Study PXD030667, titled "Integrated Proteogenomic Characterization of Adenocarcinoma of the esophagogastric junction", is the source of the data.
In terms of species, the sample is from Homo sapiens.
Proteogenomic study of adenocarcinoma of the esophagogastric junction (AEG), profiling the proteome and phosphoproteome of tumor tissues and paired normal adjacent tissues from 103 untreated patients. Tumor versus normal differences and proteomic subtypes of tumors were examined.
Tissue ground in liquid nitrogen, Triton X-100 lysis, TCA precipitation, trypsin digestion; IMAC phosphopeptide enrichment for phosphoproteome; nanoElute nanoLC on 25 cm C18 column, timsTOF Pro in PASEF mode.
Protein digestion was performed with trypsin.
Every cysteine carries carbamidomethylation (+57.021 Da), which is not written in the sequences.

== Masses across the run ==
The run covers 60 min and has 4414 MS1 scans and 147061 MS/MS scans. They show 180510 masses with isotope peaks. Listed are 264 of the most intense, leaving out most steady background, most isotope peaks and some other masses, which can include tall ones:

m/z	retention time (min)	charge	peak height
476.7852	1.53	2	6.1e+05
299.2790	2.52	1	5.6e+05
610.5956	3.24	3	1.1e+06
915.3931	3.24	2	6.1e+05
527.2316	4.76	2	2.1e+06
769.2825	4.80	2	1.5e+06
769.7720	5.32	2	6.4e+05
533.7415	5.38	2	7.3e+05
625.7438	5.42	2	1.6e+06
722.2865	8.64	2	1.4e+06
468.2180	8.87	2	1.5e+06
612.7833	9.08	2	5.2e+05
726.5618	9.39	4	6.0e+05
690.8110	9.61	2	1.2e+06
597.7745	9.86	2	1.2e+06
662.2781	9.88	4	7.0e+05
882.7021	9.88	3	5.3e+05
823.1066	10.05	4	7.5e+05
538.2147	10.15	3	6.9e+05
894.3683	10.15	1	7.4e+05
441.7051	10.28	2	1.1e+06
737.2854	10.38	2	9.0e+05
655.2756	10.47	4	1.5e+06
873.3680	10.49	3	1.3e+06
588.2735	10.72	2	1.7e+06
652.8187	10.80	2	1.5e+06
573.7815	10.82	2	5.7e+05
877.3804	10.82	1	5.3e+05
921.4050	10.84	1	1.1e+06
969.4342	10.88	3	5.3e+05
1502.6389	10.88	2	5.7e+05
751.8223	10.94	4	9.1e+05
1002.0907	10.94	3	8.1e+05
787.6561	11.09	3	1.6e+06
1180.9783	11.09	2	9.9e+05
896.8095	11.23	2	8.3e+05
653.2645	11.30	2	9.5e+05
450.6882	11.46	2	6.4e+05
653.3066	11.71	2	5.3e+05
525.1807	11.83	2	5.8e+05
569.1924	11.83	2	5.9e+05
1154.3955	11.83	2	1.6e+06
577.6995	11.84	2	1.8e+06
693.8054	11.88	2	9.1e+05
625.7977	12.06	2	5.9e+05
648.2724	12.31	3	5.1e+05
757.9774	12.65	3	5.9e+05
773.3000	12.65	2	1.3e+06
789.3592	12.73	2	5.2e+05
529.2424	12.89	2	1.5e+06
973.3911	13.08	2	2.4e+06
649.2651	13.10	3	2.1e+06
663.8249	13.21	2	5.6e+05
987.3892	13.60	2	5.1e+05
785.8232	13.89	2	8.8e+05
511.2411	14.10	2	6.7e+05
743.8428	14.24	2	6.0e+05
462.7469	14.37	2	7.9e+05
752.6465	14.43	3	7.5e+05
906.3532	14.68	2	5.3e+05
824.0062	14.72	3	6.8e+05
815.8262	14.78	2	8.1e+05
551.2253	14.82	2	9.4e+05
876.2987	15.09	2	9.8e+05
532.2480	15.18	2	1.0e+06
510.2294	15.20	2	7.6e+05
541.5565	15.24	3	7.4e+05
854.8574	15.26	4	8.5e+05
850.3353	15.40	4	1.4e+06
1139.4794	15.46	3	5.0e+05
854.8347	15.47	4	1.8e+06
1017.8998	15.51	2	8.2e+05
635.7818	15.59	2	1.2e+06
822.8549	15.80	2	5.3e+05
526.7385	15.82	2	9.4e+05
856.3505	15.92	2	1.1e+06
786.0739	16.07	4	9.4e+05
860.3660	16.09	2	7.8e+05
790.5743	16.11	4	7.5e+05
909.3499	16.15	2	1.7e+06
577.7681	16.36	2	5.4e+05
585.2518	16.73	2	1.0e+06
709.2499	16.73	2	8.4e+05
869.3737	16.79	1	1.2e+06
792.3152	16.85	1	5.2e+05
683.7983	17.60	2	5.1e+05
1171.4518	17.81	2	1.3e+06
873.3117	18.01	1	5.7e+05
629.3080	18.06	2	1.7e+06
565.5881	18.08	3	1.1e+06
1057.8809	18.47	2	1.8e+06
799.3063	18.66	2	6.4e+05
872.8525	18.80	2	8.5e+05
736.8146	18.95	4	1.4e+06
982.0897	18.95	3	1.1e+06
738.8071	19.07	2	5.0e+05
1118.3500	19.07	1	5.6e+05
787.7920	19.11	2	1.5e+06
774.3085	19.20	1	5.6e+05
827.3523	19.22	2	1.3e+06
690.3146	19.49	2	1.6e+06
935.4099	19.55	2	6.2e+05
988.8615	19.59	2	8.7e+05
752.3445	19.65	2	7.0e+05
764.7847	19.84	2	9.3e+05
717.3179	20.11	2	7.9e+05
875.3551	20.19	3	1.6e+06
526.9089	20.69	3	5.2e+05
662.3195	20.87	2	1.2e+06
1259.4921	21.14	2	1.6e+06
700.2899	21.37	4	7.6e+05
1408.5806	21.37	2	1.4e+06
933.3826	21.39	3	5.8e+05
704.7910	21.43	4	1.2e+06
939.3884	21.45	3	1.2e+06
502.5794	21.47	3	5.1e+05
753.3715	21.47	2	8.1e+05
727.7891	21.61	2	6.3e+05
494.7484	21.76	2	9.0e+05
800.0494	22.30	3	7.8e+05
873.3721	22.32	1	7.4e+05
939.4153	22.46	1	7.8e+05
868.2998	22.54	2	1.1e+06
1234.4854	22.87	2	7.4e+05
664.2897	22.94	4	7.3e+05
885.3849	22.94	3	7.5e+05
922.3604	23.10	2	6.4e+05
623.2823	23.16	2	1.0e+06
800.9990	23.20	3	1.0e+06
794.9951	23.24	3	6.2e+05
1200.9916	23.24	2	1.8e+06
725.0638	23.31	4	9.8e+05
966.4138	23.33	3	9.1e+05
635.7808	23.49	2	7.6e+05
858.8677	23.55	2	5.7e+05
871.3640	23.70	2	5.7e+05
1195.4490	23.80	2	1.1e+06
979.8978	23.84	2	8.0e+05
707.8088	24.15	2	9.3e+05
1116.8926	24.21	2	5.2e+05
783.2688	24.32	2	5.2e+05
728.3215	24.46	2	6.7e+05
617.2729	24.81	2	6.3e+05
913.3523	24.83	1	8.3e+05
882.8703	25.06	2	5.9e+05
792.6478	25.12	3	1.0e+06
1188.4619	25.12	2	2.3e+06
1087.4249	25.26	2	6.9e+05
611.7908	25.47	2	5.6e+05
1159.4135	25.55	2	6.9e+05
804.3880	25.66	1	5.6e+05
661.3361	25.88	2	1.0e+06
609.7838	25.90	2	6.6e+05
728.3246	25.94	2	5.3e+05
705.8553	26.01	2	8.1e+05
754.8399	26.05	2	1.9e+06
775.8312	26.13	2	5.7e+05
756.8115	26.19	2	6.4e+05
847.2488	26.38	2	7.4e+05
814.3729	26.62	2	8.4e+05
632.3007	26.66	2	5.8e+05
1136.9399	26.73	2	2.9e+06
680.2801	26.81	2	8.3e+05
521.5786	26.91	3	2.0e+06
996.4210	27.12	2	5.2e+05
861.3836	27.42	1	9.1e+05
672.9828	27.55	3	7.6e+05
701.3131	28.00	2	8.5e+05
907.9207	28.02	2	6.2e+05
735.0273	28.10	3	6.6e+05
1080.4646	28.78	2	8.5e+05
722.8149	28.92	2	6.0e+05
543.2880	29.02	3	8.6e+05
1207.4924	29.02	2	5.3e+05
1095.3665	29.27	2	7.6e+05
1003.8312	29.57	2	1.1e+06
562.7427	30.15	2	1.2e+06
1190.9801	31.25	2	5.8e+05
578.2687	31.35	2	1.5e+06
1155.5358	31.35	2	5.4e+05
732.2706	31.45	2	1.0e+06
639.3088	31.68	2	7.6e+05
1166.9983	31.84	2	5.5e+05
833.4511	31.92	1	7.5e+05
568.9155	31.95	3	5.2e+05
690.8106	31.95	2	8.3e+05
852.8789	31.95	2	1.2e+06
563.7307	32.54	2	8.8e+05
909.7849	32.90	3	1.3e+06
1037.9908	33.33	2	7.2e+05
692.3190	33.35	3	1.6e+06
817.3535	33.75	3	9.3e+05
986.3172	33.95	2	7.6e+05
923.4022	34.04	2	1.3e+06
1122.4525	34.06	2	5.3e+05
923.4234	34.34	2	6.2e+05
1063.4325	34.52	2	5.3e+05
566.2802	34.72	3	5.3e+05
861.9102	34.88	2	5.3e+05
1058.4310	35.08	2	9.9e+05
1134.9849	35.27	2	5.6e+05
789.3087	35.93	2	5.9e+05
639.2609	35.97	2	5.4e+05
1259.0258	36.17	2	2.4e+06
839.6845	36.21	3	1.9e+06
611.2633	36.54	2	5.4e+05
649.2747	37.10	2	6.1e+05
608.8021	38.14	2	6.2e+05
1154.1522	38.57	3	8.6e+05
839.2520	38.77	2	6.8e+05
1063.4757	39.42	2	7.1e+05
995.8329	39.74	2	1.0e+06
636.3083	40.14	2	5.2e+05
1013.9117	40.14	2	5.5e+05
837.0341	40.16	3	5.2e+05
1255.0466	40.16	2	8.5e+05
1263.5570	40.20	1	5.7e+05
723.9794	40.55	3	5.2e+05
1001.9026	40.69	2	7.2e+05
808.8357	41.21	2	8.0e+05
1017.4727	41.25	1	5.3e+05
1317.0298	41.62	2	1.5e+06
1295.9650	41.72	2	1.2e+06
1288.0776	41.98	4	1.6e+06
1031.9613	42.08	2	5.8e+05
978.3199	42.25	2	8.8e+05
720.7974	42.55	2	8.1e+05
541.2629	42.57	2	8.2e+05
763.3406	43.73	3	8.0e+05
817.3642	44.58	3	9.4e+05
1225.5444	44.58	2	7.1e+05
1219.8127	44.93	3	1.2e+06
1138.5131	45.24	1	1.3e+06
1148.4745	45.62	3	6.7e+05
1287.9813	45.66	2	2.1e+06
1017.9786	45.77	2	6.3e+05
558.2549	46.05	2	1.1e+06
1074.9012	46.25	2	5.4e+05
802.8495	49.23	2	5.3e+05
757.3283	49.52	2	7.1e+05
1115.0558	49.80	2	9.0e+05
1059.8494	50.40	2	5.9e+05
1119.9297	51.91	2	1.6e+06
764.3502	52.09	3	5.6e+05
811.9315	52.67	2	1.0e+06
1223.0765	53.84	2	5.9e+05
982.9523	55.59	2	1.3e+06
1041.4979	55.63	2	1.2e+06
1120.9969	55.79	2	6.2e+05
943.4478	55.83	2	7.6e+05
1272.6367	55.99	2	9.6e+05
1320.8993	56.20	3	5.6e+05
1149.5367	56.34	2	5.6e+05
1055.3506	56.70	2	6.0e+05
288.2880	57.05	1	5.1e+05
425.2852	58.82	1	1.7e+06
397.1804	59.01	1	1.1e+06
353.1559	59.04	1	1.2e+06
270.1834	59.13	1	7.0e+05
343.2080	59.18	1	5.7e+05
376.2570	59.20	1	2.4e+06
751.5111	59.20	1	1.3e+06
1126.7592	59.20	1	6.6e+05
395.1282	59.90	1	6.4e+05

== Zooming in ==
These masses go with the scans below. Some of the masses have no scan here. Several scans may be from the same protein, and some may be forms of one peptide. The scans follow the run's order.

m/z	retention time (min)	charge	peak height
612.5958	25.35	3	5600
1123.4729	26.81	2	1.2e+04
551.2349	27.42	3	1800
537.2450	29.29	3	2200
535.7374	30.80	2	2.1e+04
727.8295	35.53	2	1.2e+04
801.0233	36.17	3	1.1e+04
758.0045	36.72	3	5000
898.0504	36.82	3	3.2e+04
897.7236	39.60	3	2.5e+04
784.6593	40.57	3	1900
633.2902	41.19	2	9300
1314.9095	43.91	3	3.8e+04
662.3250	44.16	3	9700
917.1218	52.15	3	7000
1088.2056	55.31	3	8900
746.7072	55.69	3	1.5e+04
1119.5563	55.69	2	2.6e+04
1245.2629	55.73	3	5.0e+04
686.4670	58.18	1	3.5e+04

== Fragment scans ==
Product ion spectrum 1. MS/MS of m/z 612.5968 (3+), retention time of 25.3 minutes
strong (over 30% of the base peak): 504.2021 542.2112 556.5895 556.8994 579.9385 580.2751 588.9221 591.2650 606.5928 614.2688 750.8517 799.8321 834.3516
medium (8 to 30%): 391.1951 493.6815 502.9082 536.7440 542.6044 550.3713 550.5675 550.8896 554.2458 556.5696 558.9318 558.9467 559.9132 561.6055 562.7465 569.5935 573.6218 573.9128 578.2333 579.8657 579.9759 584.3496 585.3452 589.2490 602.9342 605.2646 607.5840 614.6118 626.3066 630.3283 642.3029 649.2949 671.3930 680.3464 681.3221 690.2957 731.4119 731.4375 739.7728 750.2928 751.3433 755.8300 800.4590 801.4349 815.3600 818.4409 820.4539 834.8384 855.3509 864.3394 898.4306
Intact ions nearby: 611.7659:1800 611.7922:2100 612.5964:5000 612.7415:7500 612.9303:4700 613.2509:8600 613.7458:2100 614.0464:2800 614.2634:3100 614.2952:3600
Peaks accounted for:
ion	m/z
y5+	584.35
y6+	731.41
y13++	750.85
y14++	834.35
y14+++	556.57
y15+++	588.92
b10-H3PO4++	504.20
b13-H3PO4++	690.30
precursor-H3PO4+++	579.94
precursor-CH4SO+++	591.27
precursor-H2O+++	606.59
precursor-H3PO4+++ isotope	580.28
Shortlist:
  APS(ph)HM(ox)SSSHSFPQLAR (confidence 0.40)
  APSHM(ox)S(ph)SSHSFPQLAR (confidence 0.15)
  APSHM(ox)SSS(ph)HSFPQLAR (confidence 0.15)
  APSHM(ox)SS(ph)SHSFPQLAR (confidence 0.15)
Source protein: Angiomotin-like protein 2 (AMOTL2, Q9Y2J4)

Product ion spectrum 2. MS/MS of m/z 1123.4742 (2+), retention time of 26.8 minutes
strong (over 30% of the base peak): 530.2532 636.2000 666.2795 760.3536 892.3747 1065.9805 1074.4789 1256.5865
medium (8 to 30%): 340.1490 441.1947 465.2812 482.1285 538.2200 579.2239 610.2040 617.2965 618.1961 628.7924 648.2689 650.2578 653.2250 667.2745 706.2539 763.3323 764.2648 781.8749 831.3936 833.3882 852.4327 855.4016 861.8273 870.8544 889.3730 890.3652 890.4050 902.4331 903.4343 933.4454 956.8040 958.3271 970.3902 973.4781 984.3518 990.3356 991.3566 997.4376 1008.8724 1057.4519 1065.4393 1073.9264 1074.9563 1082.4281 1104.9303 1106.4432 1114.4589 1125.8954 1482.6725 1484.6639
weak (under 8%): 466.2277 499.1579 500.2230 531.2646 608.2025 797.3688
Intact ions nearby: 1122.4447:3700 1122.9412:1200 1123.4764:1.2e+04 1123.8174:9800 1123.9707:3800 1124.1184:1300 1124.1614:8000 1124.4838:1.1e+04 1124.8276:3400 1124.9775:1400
Peaks accounted for:
ion	m/z
y8+	760.35
y9+	831.39
y10+	902.43
y11+	973.48
y14+	1256.59
y14++	628.79
y16+	1482.67
b7+	636.20
b8+	764.26
y17-NH3++	797.37
y19-NH3++	890.41
y22-H3PO4++	997.44
b7-H3PO4+	538.22
b7-H2O+	618.20
b8-H3PO4+	666.28
b9-H3PO4+	763.33
b10-H3PO4+	892.37
a7+	608.20
precursor-H3PO4++	1074.48
precursor-H2O++	1114.46
internal-S(ph)GEQ	482.13
Shortlist:
  GPGAS(ph)GEQPEPGEAAAGGAAEEAR (confidence 0.90)
Source protein: Golgi resident protein GCP60 (ACBD3, Q9H3P7)

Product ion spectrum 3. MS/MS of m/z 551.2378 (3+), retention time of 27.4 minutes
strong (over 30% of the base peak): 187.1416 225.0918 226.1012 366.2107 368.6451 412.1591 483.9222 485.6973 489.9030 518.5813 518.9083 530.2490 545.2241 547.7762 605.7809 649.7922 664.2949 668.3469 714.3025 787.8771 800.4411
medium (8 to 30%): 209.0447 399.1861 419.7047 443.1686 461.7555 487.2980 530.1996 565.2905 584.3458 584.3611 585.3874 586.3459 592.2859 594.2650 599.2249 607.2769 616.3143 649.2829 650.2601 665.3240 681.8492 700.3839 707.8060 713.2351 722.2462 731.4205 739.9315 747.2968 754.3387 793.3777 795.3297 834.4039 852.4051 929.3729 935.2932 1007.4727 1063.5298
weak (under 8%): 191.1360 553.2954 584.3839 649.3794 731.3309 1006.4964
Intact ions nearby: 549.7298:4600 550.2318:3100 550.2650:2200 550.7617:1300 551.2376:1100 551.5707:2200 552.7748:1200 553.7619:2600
Peaks accounted for:
ion	m/z
y4+	487.30
y5+	584.35
y6+	731.42
y6++	366.21
y12++	714.30
b4+	443.17
b5+	530.20
y7-H3PO4+	800.44
y12-H3PO4++	665.32
b6-H2O+	599.22
b7-H2O++	368.65
b8-H3PO4++	412.16
b9-H3PO4++	485.70
precursor-H3PO4+++	518.58
precursor-H2O+++	545.22
Shortlist:
  SHMSSSHS(ph)FPQLAR (confidence 0.40)
  SHMSSS(ph)HSFPQLAR (confidence 0.40)
  SHMSS(ph)SHSFPQLAR (confidence 0.05)
  SHMS(ph)SSHSFPQLAR (confidence 0.05)
Source protein: Angiomotin-like protein 2 (AMOTL2, Q9Y2J4)

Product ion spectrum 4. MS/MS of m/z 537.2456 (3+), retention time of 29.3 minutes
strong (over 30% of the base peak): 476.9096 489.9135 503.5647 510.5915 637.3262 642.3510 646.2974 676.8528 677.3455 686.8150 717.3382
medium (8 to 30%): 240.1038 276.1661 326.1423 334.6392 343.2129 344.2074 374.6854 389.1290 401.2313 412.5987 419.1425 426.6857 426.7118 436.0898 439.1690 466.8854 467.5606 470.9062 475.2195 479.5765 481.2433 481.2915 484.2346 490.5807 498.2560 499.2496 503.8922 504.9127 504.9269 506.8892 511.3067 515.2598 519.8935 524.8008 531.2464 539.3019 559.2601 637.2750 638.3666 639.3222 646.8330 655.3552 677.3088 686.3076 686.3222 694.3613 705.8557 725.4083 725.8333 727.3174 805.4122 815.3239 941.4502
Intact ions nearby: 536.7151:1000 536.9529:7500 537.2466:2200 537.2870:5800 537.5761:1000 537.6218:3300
Peaks accounted for:
ion	m/z
y11++	686.32
y12+++	503.56
y4-NH3+	539.30
y5-NH3+	638.37
y6-NH3+	725.41
y11-H3PO4++	637.33
y11-H2O++	677.31
y12-H3PO4++	705.86
b4-H3PO4+	439.17
precursor-H2O+++	531.25
Shortlist:
  THS(ph)MMSLSVRPQR (confidence 0.40)
  THSMMS(ph)LSVRPQR (confidence 0.40)
  THSMMSLS(ph)VRPQR (confidence 0.05)
Source protein: Isoform 3 of Rho family-interacting cell polarization regulator 1 (RIPOR1, Q6ZS17-3) (or a close relative)

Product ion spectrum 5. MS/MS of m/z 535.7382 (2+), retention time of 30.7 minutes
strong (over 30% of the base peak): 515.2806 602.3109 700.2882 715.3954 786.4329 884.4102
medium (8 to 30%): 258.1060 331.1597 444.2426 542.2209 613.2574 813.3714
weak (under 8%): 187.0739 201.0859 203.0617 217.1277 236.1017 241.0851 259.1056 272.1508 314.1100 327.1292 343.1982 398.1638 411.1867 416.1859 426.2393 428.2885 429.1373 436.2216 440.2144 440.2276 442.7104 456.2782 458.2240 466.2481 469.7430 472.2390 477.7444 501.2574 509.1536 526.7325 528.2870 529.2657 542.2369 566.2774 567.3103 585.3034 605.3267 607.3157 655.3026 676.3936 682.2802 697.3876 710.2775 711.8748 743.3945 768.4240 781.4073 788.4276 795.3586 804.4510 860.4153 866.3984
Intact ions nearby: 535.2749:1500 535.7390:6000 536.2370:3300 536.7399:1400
Peaks accounted for:
ion	m/z
y2+	314.11
y3+	429.14
y4+	542.22
y5+	613.26
y6+	700.29
y7+	813.37
y8+	884.41
y8++	442.71
b2+	187.07
b3+	258.11
b5+	458.22
b6+	529.27
y3-H3PO4+	331.16
y4-H3PO4+	444.24
y5-H3PO4+	515.28
y6-H3PO4+	602.31
y6-H2O+	682.28
y7-H3PO4+	715.40
y7-H2O+	795.36
y8-H3PO4+	786.43
y8-H2O+	866.40
b5-H2O+	440.21
precursor-H2O++	526.73
internal-EA	201.09
internal-ALSA	343.20
Shortlist:
  GEALSALDS(ph)K (confidence 0.99)
Source protein: Vesicle-trafficking protein SEC22b (SEC22B, O75396)

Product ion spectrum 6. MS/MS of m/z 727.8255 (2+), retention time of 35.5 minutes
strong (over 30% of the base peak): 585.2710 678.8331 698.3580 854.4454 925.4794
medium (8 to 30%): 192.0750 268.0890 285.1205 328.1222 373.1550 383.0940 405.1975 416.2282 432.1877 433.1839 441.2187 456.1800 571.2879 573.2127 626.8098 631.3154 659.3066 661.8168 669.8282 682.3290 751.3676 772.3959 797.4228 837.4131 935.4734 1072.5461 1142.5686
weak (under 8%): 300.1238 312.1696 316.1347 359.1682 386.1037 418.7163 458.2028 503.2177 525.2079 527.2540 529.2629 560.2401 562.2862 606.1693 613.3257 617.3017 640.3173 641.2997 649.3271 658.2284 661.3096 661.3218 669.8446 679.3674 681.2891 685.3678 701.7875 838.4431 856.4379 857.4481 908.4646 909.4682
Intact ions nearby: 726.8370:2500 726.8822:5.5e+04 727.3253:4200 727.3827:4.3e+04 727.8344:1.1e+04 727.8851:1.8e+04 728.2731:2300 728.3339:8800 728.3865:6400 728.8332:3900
Peaks accounted for:
ion	m/z
y3+	441.22
y5+	585.27
y6+	698.36
y7+	797.42
y8+	854.45
y9+	925.48
y10+	1072.55
b3+	383.09
y8-NH3+	837.41
y8-H2O++	418.72
y11-H3PO4++	571.29
b3-H3PO4+	285.12
b4-H3PO4+	432.19
b5-H3PO4+	503.22
b6-H3PO4+	560.24
b7-H3PO4+	659.31
b8-H3PO4+	772.40
b11-H3PO4++	527.25
precursor-H3PO4++	678.83
Shortlist:
  SQS(ph)FAGVLGSHER (confidence 0.95)
Source protein: Isoform 3 of Rho family-interacting cell polarization regulator 1 (RIPOR1, Q6ZS17-3) (or a close relative)

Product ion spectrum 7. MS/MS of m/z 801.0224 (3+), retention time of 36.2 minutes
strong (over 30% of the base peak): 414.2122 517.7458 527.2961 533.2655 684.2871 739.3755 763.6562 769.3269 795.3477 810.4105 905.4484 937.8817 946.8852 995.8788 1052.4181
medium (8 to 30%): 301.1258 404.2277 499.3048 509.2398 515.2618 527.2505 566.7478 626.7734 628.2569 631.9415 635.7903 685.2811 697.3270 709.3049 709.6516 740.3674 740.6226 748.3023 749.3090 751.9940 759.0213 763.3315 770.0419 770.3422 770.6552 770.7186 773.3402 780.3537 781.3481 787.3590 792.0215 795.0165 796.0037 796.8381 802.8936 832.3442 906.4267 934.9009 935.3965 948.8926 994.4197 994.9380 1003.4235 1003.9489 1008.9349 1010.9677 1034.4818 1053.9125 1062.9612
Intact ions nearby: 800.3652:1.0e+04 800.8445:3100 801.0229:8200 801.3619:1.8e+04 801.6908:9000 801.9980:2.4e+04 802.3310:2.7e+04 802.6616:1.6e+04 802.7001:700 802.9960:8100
Peaks accounted for: no assignments
Shortlist: no peptide assigned

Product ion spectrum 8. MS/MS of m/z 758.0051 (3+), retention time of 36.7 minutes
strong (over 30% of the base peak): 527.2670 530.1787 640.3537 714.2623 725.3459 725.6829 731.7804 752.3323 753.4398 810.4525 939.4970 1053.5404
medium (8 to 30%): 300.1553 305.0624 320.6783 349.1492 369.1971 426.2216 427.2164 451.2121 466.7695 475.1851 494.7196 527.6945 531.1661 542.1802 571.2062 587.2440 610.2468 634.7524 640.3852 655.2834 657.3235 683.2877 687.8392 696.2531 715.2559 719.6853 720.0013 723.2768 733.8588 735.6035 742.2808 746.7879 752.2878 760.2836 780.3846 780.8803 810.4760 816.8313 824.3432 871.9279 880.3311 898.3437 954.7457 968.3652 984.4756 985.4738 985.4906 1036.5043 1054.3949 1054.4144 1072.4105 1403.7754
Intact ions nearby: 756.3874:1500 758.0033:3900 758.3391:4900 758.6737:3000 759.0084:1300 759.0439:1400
Peaks accounted for:
ion	m/z
y3+	369.20
y4+	426.22
y5+	527.27
y6+	640.35
y6++	320.68
y7+	753.44
y8+	810.45
y9+	939.50
y10+	1053.54
y13++	687.84
y17++	871.93
y19++	984.48
b2+	305.06
b4+	530.18
b6+	714.26
b8+	898.34
b10+	1072.41
b11++	610.25
b13++	731.78
b14++	760.28
b15++	816.83
y10-NH3+	1036.50
b6-H2O+	696.25
b8-H2O+	880.33
b9-NH3+	968.37
b10-H2O+	1054.39
b10-H2O++	527.69
b13-NH3++	723.28
precursor-H3PO4+++	725.35
precursor-NH3+++	752.33
internal-EGL	300.16
internal-SFN	349.15
precursor-H3PO4+++ isotope	725.68
Shortlist:
  HS(ph)PQPSPSSSFNEGLLTGGHR (confidence 0.99)
Source protein: Angiomotin-like protein 2 (AMOTL2, Q9Y2J4)

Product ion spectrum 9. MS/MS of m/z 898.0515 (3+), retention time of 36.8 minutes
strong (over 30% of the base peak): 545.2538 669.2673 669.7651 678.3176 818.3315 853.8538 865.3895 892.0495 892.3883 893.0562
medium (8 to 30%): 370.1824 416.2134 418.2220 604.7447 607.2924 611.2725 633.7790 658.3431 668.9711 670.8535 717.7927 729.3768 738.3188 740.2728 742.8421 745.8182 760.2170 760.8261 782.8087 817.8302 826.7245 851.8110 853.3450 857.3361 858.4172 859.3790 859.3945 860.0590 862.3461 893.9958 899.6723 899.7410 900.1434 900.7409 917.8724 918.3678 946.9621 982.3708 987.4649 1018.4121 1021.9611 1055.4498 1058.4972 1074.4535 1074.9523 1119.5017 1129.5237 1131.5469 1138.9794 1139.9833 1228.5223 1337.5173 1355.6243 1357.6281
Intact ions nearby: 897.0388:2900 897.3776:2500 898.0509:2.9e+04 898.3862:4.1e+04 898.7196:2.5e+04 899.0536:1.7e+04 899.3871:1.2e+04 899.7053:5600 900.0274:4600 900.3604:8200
Peaks accounted for:
ion	m/z
y4+	416.21
y5+	545.25
y6+	658.34
y7+	729.38
y8+	858.42
y9+	987.46
y10+	1058.50
y11+	1129.52
y13+	1355.62
y13++	678.32
y14++	742.84
b10++	604.74
b11+	1337.52
b11++	669.27
b12++	717.79
b14++	817.83
b15++	853.35
b16++	917.87
b19++	1074.45
b20++	1138.98
b7-H3PO4+	740.27
precursor-H3PO4+++	865.39
precursor-H2O+++	892.05
precursor-NH3+++	892.39
b11++ isotope	669.77
b14++ isotope	818.33
b16++ isotope	918.37
b19++ isotope	1074.95
Shortlist:
  T(ph)HTDSSEKELEPEAAEEALEN(deam)GPK (confidence 0.45)
Source protein: Golgi resident protein GCP60 (ACBD3, Q9H3P7), if the peptide is right

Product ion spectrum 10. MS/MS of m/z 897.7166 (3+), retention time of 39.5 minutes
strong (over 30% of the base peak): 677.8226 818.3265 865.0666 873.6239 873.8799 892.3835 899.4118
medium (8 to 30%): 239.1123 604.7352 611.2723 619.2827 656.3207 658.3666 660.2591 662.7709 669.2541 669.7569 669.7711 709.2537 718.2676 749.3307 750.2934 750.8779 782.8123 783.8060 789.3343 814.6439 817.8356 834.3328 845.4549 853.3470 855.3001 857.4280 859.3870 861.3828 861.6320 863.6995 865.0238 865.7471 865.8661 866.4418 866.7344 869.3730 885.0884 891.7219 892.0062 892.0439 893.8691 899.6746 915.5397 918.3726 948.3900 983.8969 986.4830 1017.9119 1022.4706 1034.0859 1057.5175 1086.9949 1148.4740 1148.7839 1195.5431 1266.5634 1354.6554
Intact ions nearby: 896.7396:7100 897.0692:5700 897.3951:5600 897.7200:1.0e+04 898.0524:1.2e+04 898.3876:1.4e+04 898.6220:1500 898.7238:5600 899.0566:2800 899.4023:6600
Peaks accounted for:
ion	m/z
y8+	857.43
y9+	986.48
y10+	1057.52
y13+	1354.66
y13++	677.82
b10++	604.74
b11++	669.25
b14++	817.84
b15++	853.35
b18++	1017.91
b11-H2O++	660.26
precursor-H3PO4+++	865.07
precursor-H2O+++	891.72
precursor-NH3+++	892.04
b11++ isotope	669.76
precursor-NH3+++ isotope	892.38
Shortlist:
  T(ph)HTDSSEKELEPEAAEEALENGPK (confidence 0.55)
  THTDS(ph)SEKELEPEAAEEALENGPK (confidence 0.15)
  THT(ph)DSSEKELEPEAAEEALENGPK (confidence 0.10)
  THTDSS(ph)EKELEPEAAEEALENGPK (confidence 0.10)
Source protein: Golgi resident protein GCP60 (ACBD3, Q9H3P7)

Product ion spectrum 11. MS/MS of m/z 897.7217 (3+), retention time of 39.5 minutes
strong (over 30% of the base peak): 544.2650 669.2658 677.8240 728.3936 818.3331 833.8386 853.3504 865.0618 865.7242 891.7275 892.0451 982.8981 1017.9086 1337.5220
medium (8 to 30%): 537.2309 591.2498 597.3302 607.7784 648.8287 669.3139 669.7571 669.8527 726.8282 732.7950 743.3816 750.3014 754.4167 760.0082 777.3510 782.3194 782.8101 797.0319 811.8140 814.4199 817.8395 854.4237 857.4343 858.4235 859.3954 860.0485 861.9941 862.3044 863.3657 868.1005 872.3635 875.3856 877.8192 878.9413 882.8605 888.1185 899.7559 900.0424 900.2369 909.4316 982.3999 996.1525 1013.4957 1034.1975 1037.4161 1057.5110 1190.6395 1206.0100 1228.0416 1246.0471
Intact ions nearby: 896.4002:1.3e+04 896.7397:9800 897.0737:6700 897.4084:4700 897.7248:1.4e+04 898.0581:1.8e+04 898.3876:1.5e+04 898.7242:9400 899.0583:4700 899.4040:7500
Peaks accounted for:
ion	m/z
y5+	544.27
y7+	728.39
y8+	857.43
y10+	1057.51
y13++	677.82
b11+	1337.52
b11++	669.27
b13++	782.32
b14++	817.84
b15++	853.35
b17++	982.40
b18++	1017.91
y13-NH3++	669.31
precursor-H3PO4+++	865.06
precursor-H2O+++	891.73
precursor-NH3+++	892.05
b17++ isotope	982.90
Shortlist:
  T(ph)HTDSSEKELEPEAAEEALENGPK (confidence 0.75)
  THTDS(ph)SEKELEPEAAEEALENGPK (confidence 0.05)
Source protein: Golgi resident protein GCP60 (ACBD3, Q9H3P7), if the peptide is right

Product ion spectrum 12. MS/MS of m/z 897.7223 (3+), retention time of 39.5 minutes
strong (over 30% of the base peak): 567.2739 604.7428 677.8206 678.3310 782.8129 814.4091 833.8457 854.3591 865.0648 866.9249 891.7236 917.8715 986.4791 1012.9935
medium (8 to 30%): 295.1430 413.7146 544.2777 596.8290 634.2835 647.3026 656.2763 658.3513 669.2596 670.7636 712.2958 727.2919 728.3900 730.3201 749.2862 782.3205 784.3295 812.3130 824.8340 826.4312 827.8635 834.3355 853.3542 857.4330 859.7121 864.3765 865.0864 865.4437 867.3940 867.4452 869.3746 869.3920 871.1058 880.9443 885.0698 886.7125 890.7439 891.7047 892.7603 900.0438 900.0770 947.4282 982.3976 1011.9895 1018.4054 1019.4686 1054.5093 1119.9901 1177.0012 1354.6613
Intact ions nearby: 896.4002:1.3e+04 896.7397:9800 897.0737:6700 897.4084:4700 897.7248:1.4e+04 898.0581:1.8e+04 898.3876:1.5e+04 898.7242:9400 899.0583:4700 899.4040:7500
Peaks accounted for:
ion	m/z
y5+	544.28
y7+	728.39
y8+	857.43
y9+	986.48
y13+	1354.66
y13++	677.82
b10++	604.74
b11++	669.26
b13++	782.32
b15++	853.35
b16++	917.87
b17++	982.40
precursor-H3PO4+++	865.06
precursor-H2O+++	891.72
Shortlist:
  T(ph)HTDSSEKELEPEAAEEALENGPK (confidence 0.80)
Source protein: Golgi resident protein GCP60 (ACBD3, Q9H3P7), if the peptide is right

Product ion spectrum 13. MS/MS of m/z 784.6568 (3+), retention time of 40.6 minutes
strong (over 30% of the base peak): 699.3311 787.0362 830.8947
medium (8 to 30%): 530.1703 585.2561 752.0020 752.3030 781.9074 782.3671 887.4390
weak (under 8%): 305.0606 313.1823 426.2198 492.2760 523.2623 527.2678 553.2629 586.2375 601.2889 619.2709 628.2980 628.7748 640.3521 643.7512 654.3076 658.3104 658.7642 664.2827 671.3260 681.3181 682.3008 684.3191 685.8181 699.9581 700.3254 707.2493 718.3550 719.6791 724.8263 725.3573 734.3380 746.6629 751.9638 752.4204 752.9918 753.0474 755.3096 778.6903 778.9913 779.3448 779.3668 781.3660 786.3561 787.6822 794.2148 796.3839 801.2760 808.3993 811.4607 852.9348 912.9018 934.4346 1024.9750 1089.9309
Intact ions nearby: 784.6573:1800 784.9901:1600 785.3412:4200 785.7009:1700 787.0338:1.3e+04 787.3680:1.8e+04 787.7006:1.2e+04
Peaks accounted for:
ion	m/z
y4+	426.22
y5+	527.27
y6+	640.35
b2+	305.06
b4+	530.17
b6+	794.21
b12++	707.25
precursor-H3PO4+++	752.00
precursor-NH3+++	778.99
Shortlist:
  HS(ph)PQPS(ph)PSSSFNEGLLTGGHR (confidence 0.45)
  HS(ph)PQPSPSSS(ph)FNEGLLTGGHR (confidence 0.20)
  HS(ph)PQPSPSS(ph)SFNEGLLTGGHR (confidence 0.10)
  HS(ph)PQPSPS(ph)SSFNEGLLTGGHR (confidence 0.10)
Source protein: Angiomotin-like protein 2 (AMOTL2, Q9Y2J4)

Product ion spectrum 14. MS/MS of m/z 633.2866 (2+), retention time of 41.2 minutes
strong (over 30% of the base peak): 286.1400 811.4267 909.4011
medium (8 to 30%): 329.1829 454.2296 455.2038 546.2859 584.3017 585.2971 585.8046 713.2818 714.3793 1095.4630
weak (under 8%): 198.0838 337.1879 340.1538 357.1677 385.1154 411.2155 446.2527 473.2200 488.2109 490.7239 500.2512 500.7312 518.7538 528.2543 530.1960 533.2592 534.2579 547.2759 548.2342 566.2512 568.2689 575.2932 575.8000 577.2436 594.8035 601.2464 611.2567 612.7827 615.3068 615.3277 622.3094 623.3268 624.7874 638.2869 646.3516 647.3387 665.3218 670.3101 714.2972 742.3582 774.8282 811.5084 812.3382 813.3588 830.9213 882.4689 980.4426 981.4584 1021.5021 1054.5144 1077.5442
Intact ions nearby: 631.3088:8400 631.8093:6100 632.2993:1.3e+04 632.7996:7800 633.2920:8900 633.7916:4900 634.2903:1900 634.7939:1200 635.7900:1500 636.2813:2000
Peaks accounted for:
ion	m/z
y5+	546.29
y6+	713.28
y7+	812.34
y8+	909.40
y8++	455.20
y9+	980.44
y9++	490.72
y10+	1095.46
y10++	548.23
b3+	286.14
b5+	454.23
y6-H3PO4+	615.31
y7-H3PO4+	714.38
y8-H3PO4+	811.43
y9-H3PO4+	882.47
y11-H3PO4+	1054.51
b7-H3PO4+	622.31
b11-H3PO4+	1021.50
precursor-H3PO4++	584.30
Shortlist:
  LGDAPVS(ph)PSSQK (confidence 0.98)
Source protein: Telomeric repeat-binding factor 2-interacting protein 1 (TERF2IP, Q9NYB0)

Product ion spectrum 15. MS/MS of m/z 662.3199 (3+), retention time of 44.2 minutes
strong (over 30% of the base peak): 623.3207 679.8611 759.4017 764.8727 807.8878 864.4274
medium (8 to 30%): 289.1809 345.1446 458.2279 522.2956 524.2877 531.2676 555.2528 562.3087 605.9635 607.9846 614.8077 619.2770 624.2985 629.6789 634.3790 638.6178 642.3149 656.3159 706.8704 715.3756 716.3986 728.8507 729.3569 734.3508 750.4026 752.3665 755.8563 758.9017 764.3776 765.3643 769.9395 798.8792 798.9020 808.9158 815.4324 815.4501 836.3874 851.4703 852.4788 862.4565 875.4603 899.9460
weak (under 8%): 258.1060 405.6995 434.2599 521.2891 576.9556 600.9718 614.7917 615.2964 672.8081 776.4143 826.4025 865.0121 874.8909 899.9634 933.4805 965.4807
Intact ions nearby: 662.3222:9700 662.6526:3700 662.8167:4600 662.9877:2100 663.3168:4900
Relative to scan 5, this peptide measures about 914.48 Da heavier. Recurring here: that scan's b3+ and b5+. Shifted by that mass, divided by the ion's charge: that scan's y8++ to 899.95 (y17++ here).
Peaks accounted for:
ion	m/z
y4+	434.26
y5+	521.29
y6+	634.38
y8+	862.46
y11++	614.81
y13++	728.85
y14++	764.38
y15++	807.89
y16++	864.43
y17++	899.95
b3+	258.11
b5+	458.23
b12++	619.28
y10-H2O++	522.30
y12-H3PO4++	623.32
y13-H3PO4++	679.86
y14-H3PO4++	715.38
y14-NH3++	755.86
y15-H3PO4++	758.90
y15-H2O++	798.88
y16-H3PO4++	815.45
b9-H3PO4+	826.40
precursor-H2O+++	656.32
y13++ isotope	729.36
y15-H3PO4++ isotope	759.40
y14++ isotope	764.87
Shortlist:
  GEALSALDS(ph)KANNLSSLSK (confidence 0.99)
Source protein: Vesicle-trafficking protein SEC22b (SEC22B, O75396)

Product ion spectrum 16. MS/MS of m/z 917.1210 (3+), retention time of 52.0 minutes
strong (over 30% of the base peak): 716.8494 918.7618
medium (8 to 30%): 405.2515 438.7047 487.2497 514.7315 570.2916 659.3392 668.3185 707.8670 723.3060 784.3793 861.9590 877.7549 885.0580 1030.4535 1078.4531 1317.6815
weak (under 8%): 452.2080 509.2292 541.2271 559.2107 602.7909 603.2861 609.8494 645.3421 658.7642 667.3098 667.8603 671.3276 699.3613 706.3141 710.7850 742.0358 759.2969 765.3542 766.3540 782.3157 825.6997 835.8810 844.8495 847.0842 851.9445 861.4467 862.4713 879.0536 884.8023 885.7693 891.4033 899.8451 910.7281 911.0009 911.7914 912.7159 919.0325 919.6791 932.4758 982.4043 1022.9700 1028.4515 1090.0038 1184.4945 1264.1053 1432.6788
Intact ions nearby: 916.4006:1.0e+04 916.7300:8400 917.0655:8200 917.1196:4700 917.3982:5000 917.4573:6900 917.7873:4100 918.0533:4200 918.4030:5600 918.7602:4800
Peaks accounted for:
ion	m/z
y6+	570.29
y10+	1028.45
y10++	514.73
y13++	668.32
y14+	1432.68
y14++	716.85
b12++	602.79
b13+	1317.68
b13++	659.34
b14++	707.87
b17++	861.45
y14-H3PO4++	667.86
b14-NH3++	699.36
Shortlist:
  PEERPGAEGAPLLPPPLPPPS(ph)PPGSGR (confidence 0.55)
Source protein: Golgi resident protein GCP60 (ACBD3, Q9H3P7), if the peptide is right

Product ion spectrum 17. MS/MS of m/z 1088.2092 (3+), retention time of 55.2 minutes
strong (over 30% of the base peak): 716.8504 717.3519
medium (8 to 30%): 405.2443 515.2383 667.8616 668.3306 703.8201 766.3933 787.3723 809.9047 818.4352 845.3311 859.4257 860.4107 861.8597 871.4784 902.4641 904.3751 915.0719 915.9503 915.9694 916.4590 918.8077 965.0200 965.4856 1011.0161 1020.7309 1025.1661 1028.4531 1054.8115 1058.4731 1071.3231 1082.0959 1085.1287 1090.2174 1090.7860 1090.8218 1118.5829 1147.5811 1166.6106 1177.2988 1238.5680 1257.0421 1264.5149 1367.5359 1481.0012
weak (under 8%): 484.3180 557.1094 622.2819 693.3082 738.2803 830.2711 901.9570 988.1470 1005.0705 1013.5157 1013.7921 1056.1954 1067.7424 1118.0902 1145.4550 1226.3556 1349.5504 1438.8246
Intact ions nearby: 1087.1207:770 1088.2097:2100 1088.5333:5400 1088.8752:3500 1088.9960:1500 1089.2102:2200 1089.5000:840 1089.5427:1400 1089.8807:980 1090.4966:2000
Peaks accounted for:
ion	m/z
y10+	1028.45
y13++	668.33
y14++	716.85
b17++	859.43
b18++	915.97
b22++	1118.09
b23++	1166.61
y14-H3PO4++	667.86
y14++ isotope	717.35
b22++ isotope	1118.58
Shortlist:
  TLSPDPEERPGAEGAPLLPPPLPPPS(ph)PPGSGR (confidence 0.45)
  TLSPDPEERPGAEGAPLLPPPLPPPSPPGS(ph)GR (confidence 0.10)
Source protein: Golgi resident protein GCP60 (ACBD3, Q9H3P7), if the peptide is right

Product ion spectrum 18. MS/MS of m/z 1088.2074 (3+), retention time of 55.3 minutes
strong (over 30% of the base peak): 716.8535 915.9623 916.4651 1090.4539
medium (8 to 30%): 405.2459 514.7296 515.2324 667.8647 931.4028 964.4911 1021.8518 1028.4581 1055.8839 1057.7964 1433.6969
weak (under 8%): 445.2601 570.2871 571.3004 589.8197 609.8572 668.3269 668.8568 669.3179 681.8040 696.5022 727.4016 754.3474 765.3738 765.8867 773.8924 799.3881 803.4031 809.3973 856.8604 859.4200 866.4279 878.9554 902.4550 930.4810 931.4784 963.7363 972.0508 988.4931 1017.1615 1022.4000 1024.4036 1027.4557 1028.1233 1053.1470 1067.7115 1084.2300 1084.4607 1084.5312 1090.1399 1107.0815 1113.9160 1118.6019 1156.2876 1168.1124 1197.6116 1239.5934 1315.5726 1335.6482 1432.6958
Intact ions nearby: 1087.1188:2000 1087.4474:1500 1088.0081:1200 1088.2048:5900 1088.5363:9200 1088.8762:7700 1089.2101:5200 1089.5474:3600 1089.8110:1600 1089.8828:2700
Peaks accounted for:
ion	m/z
y9+	931.40
y10+	1028.46
y10++	514.73
y13+	1335.65
y13++	668.33
y14+	1432.70
y14++	716.85
y24++	1197.61
b15++	754.35
b17++	859.42
b18++	915.96
b19++	964.49
y10-H3PO4+	930.48
y14-H3PO4++	667.86
b13-NH3++	681.80
internal-LPPP	405.25
b18++ isotope	916.47
Shortlist:
  TLSPDPEERPGAEGAPLLPPPLPPPS(ph)PPGSGR (confidence 0.45)
  TLSPDPEERPGAEGAPLLPPPLPPPSPPGS(ph)GR (confidence 0.10)
Source protein: Golgi resident protein GCP60 (ACBD3, Q9H3P7), if the peptide is right

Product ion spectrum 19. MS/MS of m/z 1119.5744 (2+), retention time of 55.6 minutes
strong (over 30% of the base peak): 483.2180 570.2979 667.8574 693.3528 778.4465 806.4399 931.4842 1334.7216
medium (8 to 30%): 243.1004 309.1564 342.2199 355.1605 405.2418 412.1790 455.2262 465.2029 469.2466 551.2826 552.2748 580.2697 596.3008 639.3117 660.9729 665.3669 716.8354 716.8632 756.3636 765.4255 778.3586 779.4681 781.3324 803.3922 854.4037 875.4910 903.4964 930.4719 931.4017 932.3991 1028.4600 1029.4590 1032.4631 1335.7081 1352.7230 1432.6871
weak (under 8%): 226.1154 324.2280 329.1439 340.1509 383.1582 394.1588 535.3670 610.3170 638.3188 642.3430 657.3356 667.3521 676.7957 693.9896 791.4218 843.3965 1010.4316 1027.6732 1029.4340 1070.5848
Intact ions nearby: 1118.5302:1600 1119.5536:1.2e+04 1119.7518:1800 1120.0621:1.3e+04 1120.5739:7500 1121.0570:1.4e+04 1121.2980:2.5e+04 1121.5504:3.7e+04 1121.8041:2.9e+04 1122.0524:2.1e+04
Peaks accounted for:
ion	m/z
y6+	570.30
y9+	931.40
y10+	1028.46
y14+	1432.69
y14++	716.86
b3+	226.12
b4+	355.16
b5+	412.18
b6+	483.22
b7+	580.27
b8+	693.35
b9+	806.44
b10+	903.50
y7-H3PO4+	639.31
y10-H3PO4+	930.47
y10-H2O+	1010.43
y14-H3PO4+	1334.72
y14-H3PO4++	667.86
b6-H2O+	465.20
a6+	455.23
a7+	552.27
a9+	778.45
a10+	875.49
precursor-H3PO4++	1070.58
internal-PLL	324.23
internal-AEGA	329.14
y10+ isotope	1029.46
Shortlist:
  PGAEGAPLLPPPLPPPS(ph)PPGSGR (confidence 0.98)
Source protein: Golgi resident protein GCP60 (ACBD3, Q9H3P7)

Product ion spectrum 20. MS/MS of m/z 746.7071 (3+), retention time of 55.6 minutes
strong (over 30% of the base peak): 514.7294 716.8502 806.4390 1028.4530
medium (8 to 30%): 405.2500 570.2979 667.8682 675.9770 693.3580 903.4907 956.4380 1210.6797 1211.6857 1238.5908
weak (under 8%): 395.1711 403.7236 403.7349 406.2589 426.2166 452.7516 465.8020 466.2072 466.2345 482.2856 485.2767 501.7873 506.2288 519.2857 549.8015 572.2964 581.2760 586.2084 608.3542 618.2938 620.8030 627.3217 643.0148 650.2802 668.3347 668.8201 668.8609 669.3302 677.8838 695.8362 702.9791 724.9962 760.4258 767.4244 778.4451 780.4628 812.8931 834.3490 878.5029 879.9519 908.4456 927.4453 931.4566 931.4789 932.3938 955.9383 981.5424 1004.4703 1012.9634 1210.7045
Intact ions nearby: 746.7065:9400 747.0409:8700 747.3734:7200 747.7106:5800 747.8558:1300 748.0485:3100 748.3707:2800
Same neutral mass as scan 19, at another charge and at about the same time. Recurring here: scan 19's b8+, b9+, b10+, y6+, y10+ and y14++.
Peaks accounted for:
ion	m/z
y6+	570.30
y8+	834.35
y9++	466.21
y10+	1028.45
y10++	514.73
y12+	1238.59
y14++	716.85
b8+	693.36
b9+	806.44
b10+	903.49
b13+	1210.68
y14-H3PO4++	667.87
a9+	778.45
internal-LPPP	405.25
Shortlist:
  PGAEGAPLLPPPLPPPS(ph)PPGSGR (confidence 0.90)
Source protein: Golgi resident protein GCP60 (ACBD3, Q9H3P7)

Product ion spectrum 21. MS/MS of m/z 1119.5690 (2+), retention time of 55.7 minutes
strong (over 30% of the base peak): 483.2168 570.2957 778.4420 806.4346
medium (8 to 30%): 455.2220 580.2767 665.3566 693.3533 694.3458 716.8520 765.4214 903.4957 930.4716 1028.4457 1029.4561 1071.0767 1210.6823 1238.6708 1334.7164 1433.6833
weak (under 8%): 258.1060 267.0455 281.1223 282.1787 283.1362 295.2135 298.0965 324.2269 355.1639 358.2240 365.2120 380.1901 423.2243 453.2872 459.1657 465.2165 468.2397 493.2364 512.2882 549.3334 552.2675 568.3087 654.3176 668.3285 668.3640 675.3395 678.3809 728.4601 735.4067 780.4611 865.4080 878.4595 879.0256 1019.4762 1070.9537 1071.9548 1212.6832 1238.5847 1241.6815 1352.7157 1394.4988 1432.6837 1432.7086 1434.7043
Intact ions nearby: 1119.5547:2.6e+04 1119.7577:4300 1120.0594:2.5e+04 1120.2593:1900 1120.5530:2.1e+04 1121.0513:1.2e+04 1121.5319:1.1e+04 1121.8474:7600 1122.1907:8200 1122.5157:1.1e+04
The same precursor as scan 19 and at about the same time. The peaks in common include scan 19's b7+, b8+, b9+, b10+, y6+, y10+, y14+ and y14++.
Peaks accounted for:
ion	m/z
y6+	570.30
y10+	1028.45
y12+	1238.58
y13++	668.33
y14+	1432.71
y14++	716.85
y17++	878.46
b4+	355.16
b6+	483.22
b7+	580.28
b8+	693.35
b9+	806.43
b10+	903.50
b13+	1210.68
y10-H3PO4+	930.47
y14-H3PO4+	1334.72
b6-H2O+	465.22
b8-H2O+	675.34
a6+	455.22
a8+	665.36
a9+	778.44
internal-GAE	258.11
internal-APL	282.18
internal-PLL	324.23
internal-PPPS(ph)	459.17
Shortlist:
  PGAEGAPLLPPPLPPPS(ph)PPGSGR (confidence 0.90)
Source protein: Golgi resident protein GCP60 (ACBD3, Q9H3P7)

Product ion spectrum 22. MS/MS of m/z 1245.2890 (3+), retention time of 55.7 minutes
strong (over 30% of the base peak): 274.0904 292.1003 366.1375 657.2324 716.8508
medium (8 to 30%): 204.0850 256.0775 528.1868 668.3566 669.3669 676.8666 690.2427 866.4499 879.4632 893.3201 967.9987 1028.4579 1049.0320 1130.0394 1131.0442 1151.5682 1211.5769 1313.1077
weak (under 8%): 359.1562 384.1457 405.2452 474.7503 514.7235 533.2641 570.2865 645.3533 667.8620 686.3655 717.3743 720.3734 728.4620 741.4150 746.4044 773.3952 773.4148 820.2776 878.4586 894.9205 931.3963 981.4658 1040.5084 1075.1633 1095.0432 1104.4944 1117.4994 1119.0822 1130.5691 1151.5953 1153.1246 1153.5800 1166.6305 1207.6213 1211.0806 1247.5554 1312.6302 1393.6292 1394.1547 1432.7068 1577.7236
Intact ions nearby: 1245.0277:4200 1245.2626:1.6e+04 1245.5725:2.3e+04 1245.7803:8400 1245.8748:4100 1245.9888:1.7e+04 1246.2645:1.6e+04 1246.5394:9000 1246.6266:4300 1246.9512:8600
Against scan 19, this peptide measures about 1495.71 Da heavier. Shared peaks include scan 19's y9+, y10+, y14+ and y14++.
Peaks accounted for:
ion	m/z
y9+	931.40
y10+	1028.46
y10++	514.72
y14+	1432.71
y14++	716.85
y17++	878.46
b4+	359.16
b7+	686.37
b8+	773.40
b12+	1211.58
b22++	1095.04
b23++	1151.57
y14-H3PO4++	667.86
b7-H2O+	668.36
b20-NH3++	981.47
Shortlist:
  SVDGLTLSPDPEERPGAEGAPLLPPPLPPPS(ph)PPGSGR (confidence 0.80)
  SVDGLTLSPDPEERPGAEGAPLLPPPLPPPSPPGS(ph)GR (confidence 0.05)
Source protein: Golgi resident protein GCP60 (ACBD3, Q9H3P7)

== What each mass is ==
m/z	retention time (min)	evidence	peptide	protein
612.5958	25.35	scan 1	APS(ph)HM(ox)SSSHSFPQLAR (site uncertain)	AMOTL2
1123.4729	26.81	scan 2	GPGAS(ph)GEQPEPGEAAAGGAAEEAR	ACBD3
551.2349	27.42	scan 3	SHMSSSHS(ph)FPQLAR (site uncertain)	AMOTL2
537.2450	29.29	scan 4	THS(ph)MMSLSVRPQR (site uncertain)	RIPOR1 (or a close relative)
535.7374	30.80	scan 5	GEALSALDS(ph)K	SEC22B
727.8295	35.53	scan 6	SQS(ph)FAGVLGSHER	RIPOR1 (or a close relative)
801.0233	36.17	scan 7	not assigned	-
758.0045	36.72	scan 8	HS(ph)PQPSPSSSFNEGLLTGGHR	AMOTL2
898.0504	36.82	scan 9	T(ph)HTDSSEKELEPEAAEEALEN(deam)GPK (only a guess)	ACBD3, if the peptide is right
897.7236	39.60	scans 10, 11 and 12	T(ph)HTDSSEKELEPEAAEEALENGPK (uncertain)	ACBD3, if the peptide is right
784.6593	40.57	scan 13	HS(ph)PQPS(ph)PSSSFNEGLLTGGHR (site uncertain)	AMOTL2
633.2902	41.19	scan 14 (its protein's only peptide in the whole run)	LGDAPVS(ph)PSSQK	TERF2IP (rests on one peptide)
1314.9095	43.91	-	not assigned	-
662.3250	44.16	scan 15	GEALSALDS(ph)KANNLSSLSK	SEC22B
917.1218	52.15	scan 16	PEERPGAEGAPLLPPPLPPPS(ph)PPGSGR (uncertain)	ACBD3, if the peptide is right
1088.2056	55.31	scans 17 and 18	TLSPDPEERPGAEGAPLLPPPLPPPS(ph)PPGSGR (only a guess)	ACBD3, if the peptide is right
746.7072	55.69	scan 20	PGAEGAPLLPPPLPPPS(ph)PPGSGR	ACBD3
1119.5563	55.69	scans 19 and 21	PGAEGAPLLPPPLPPPS(ph)PPGSGR	ACBD3
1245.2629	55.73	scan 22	SVDGLTLSPDPEERPGAEGAPLLPPPLPPPS(ph)PPGSGR (site uncertain)	ACBD3
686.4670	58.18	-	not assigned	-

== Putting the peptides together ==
- Scans 1, 3, 8 and 13: 3 peptides of Angiomotin-like protein 2 (AMOTL2, Q9Y2J4). These scans cover residues 174-189 and 601-621 of its 779 residues.
- Scans 2, 10, 19, 20, 21 and 22: 4 peptides of Golgi resident protein GCP60 (ACBD3, Q9H3P7). These scans cover residues 13-73 and 340-363 of its 528 residues. Scans 9, 11, 12, 16, 17 and 18 may belong here too.
- Scans 4 and 6: 2 peptides of Isoform 3 of Rho family-interacting cell polarization regulator 1 (RIPOR1, Q6ZS17-3). These scans cover residues 12-24 and 34-46 of its 1233 residues. Each could also come from a close relative.
- Scans 5 and 15: 2 peptides of Vesicle-trafficking protein SEC22b (SEC22B, O75396). These scans cover residues 160-178 of its 215 residues.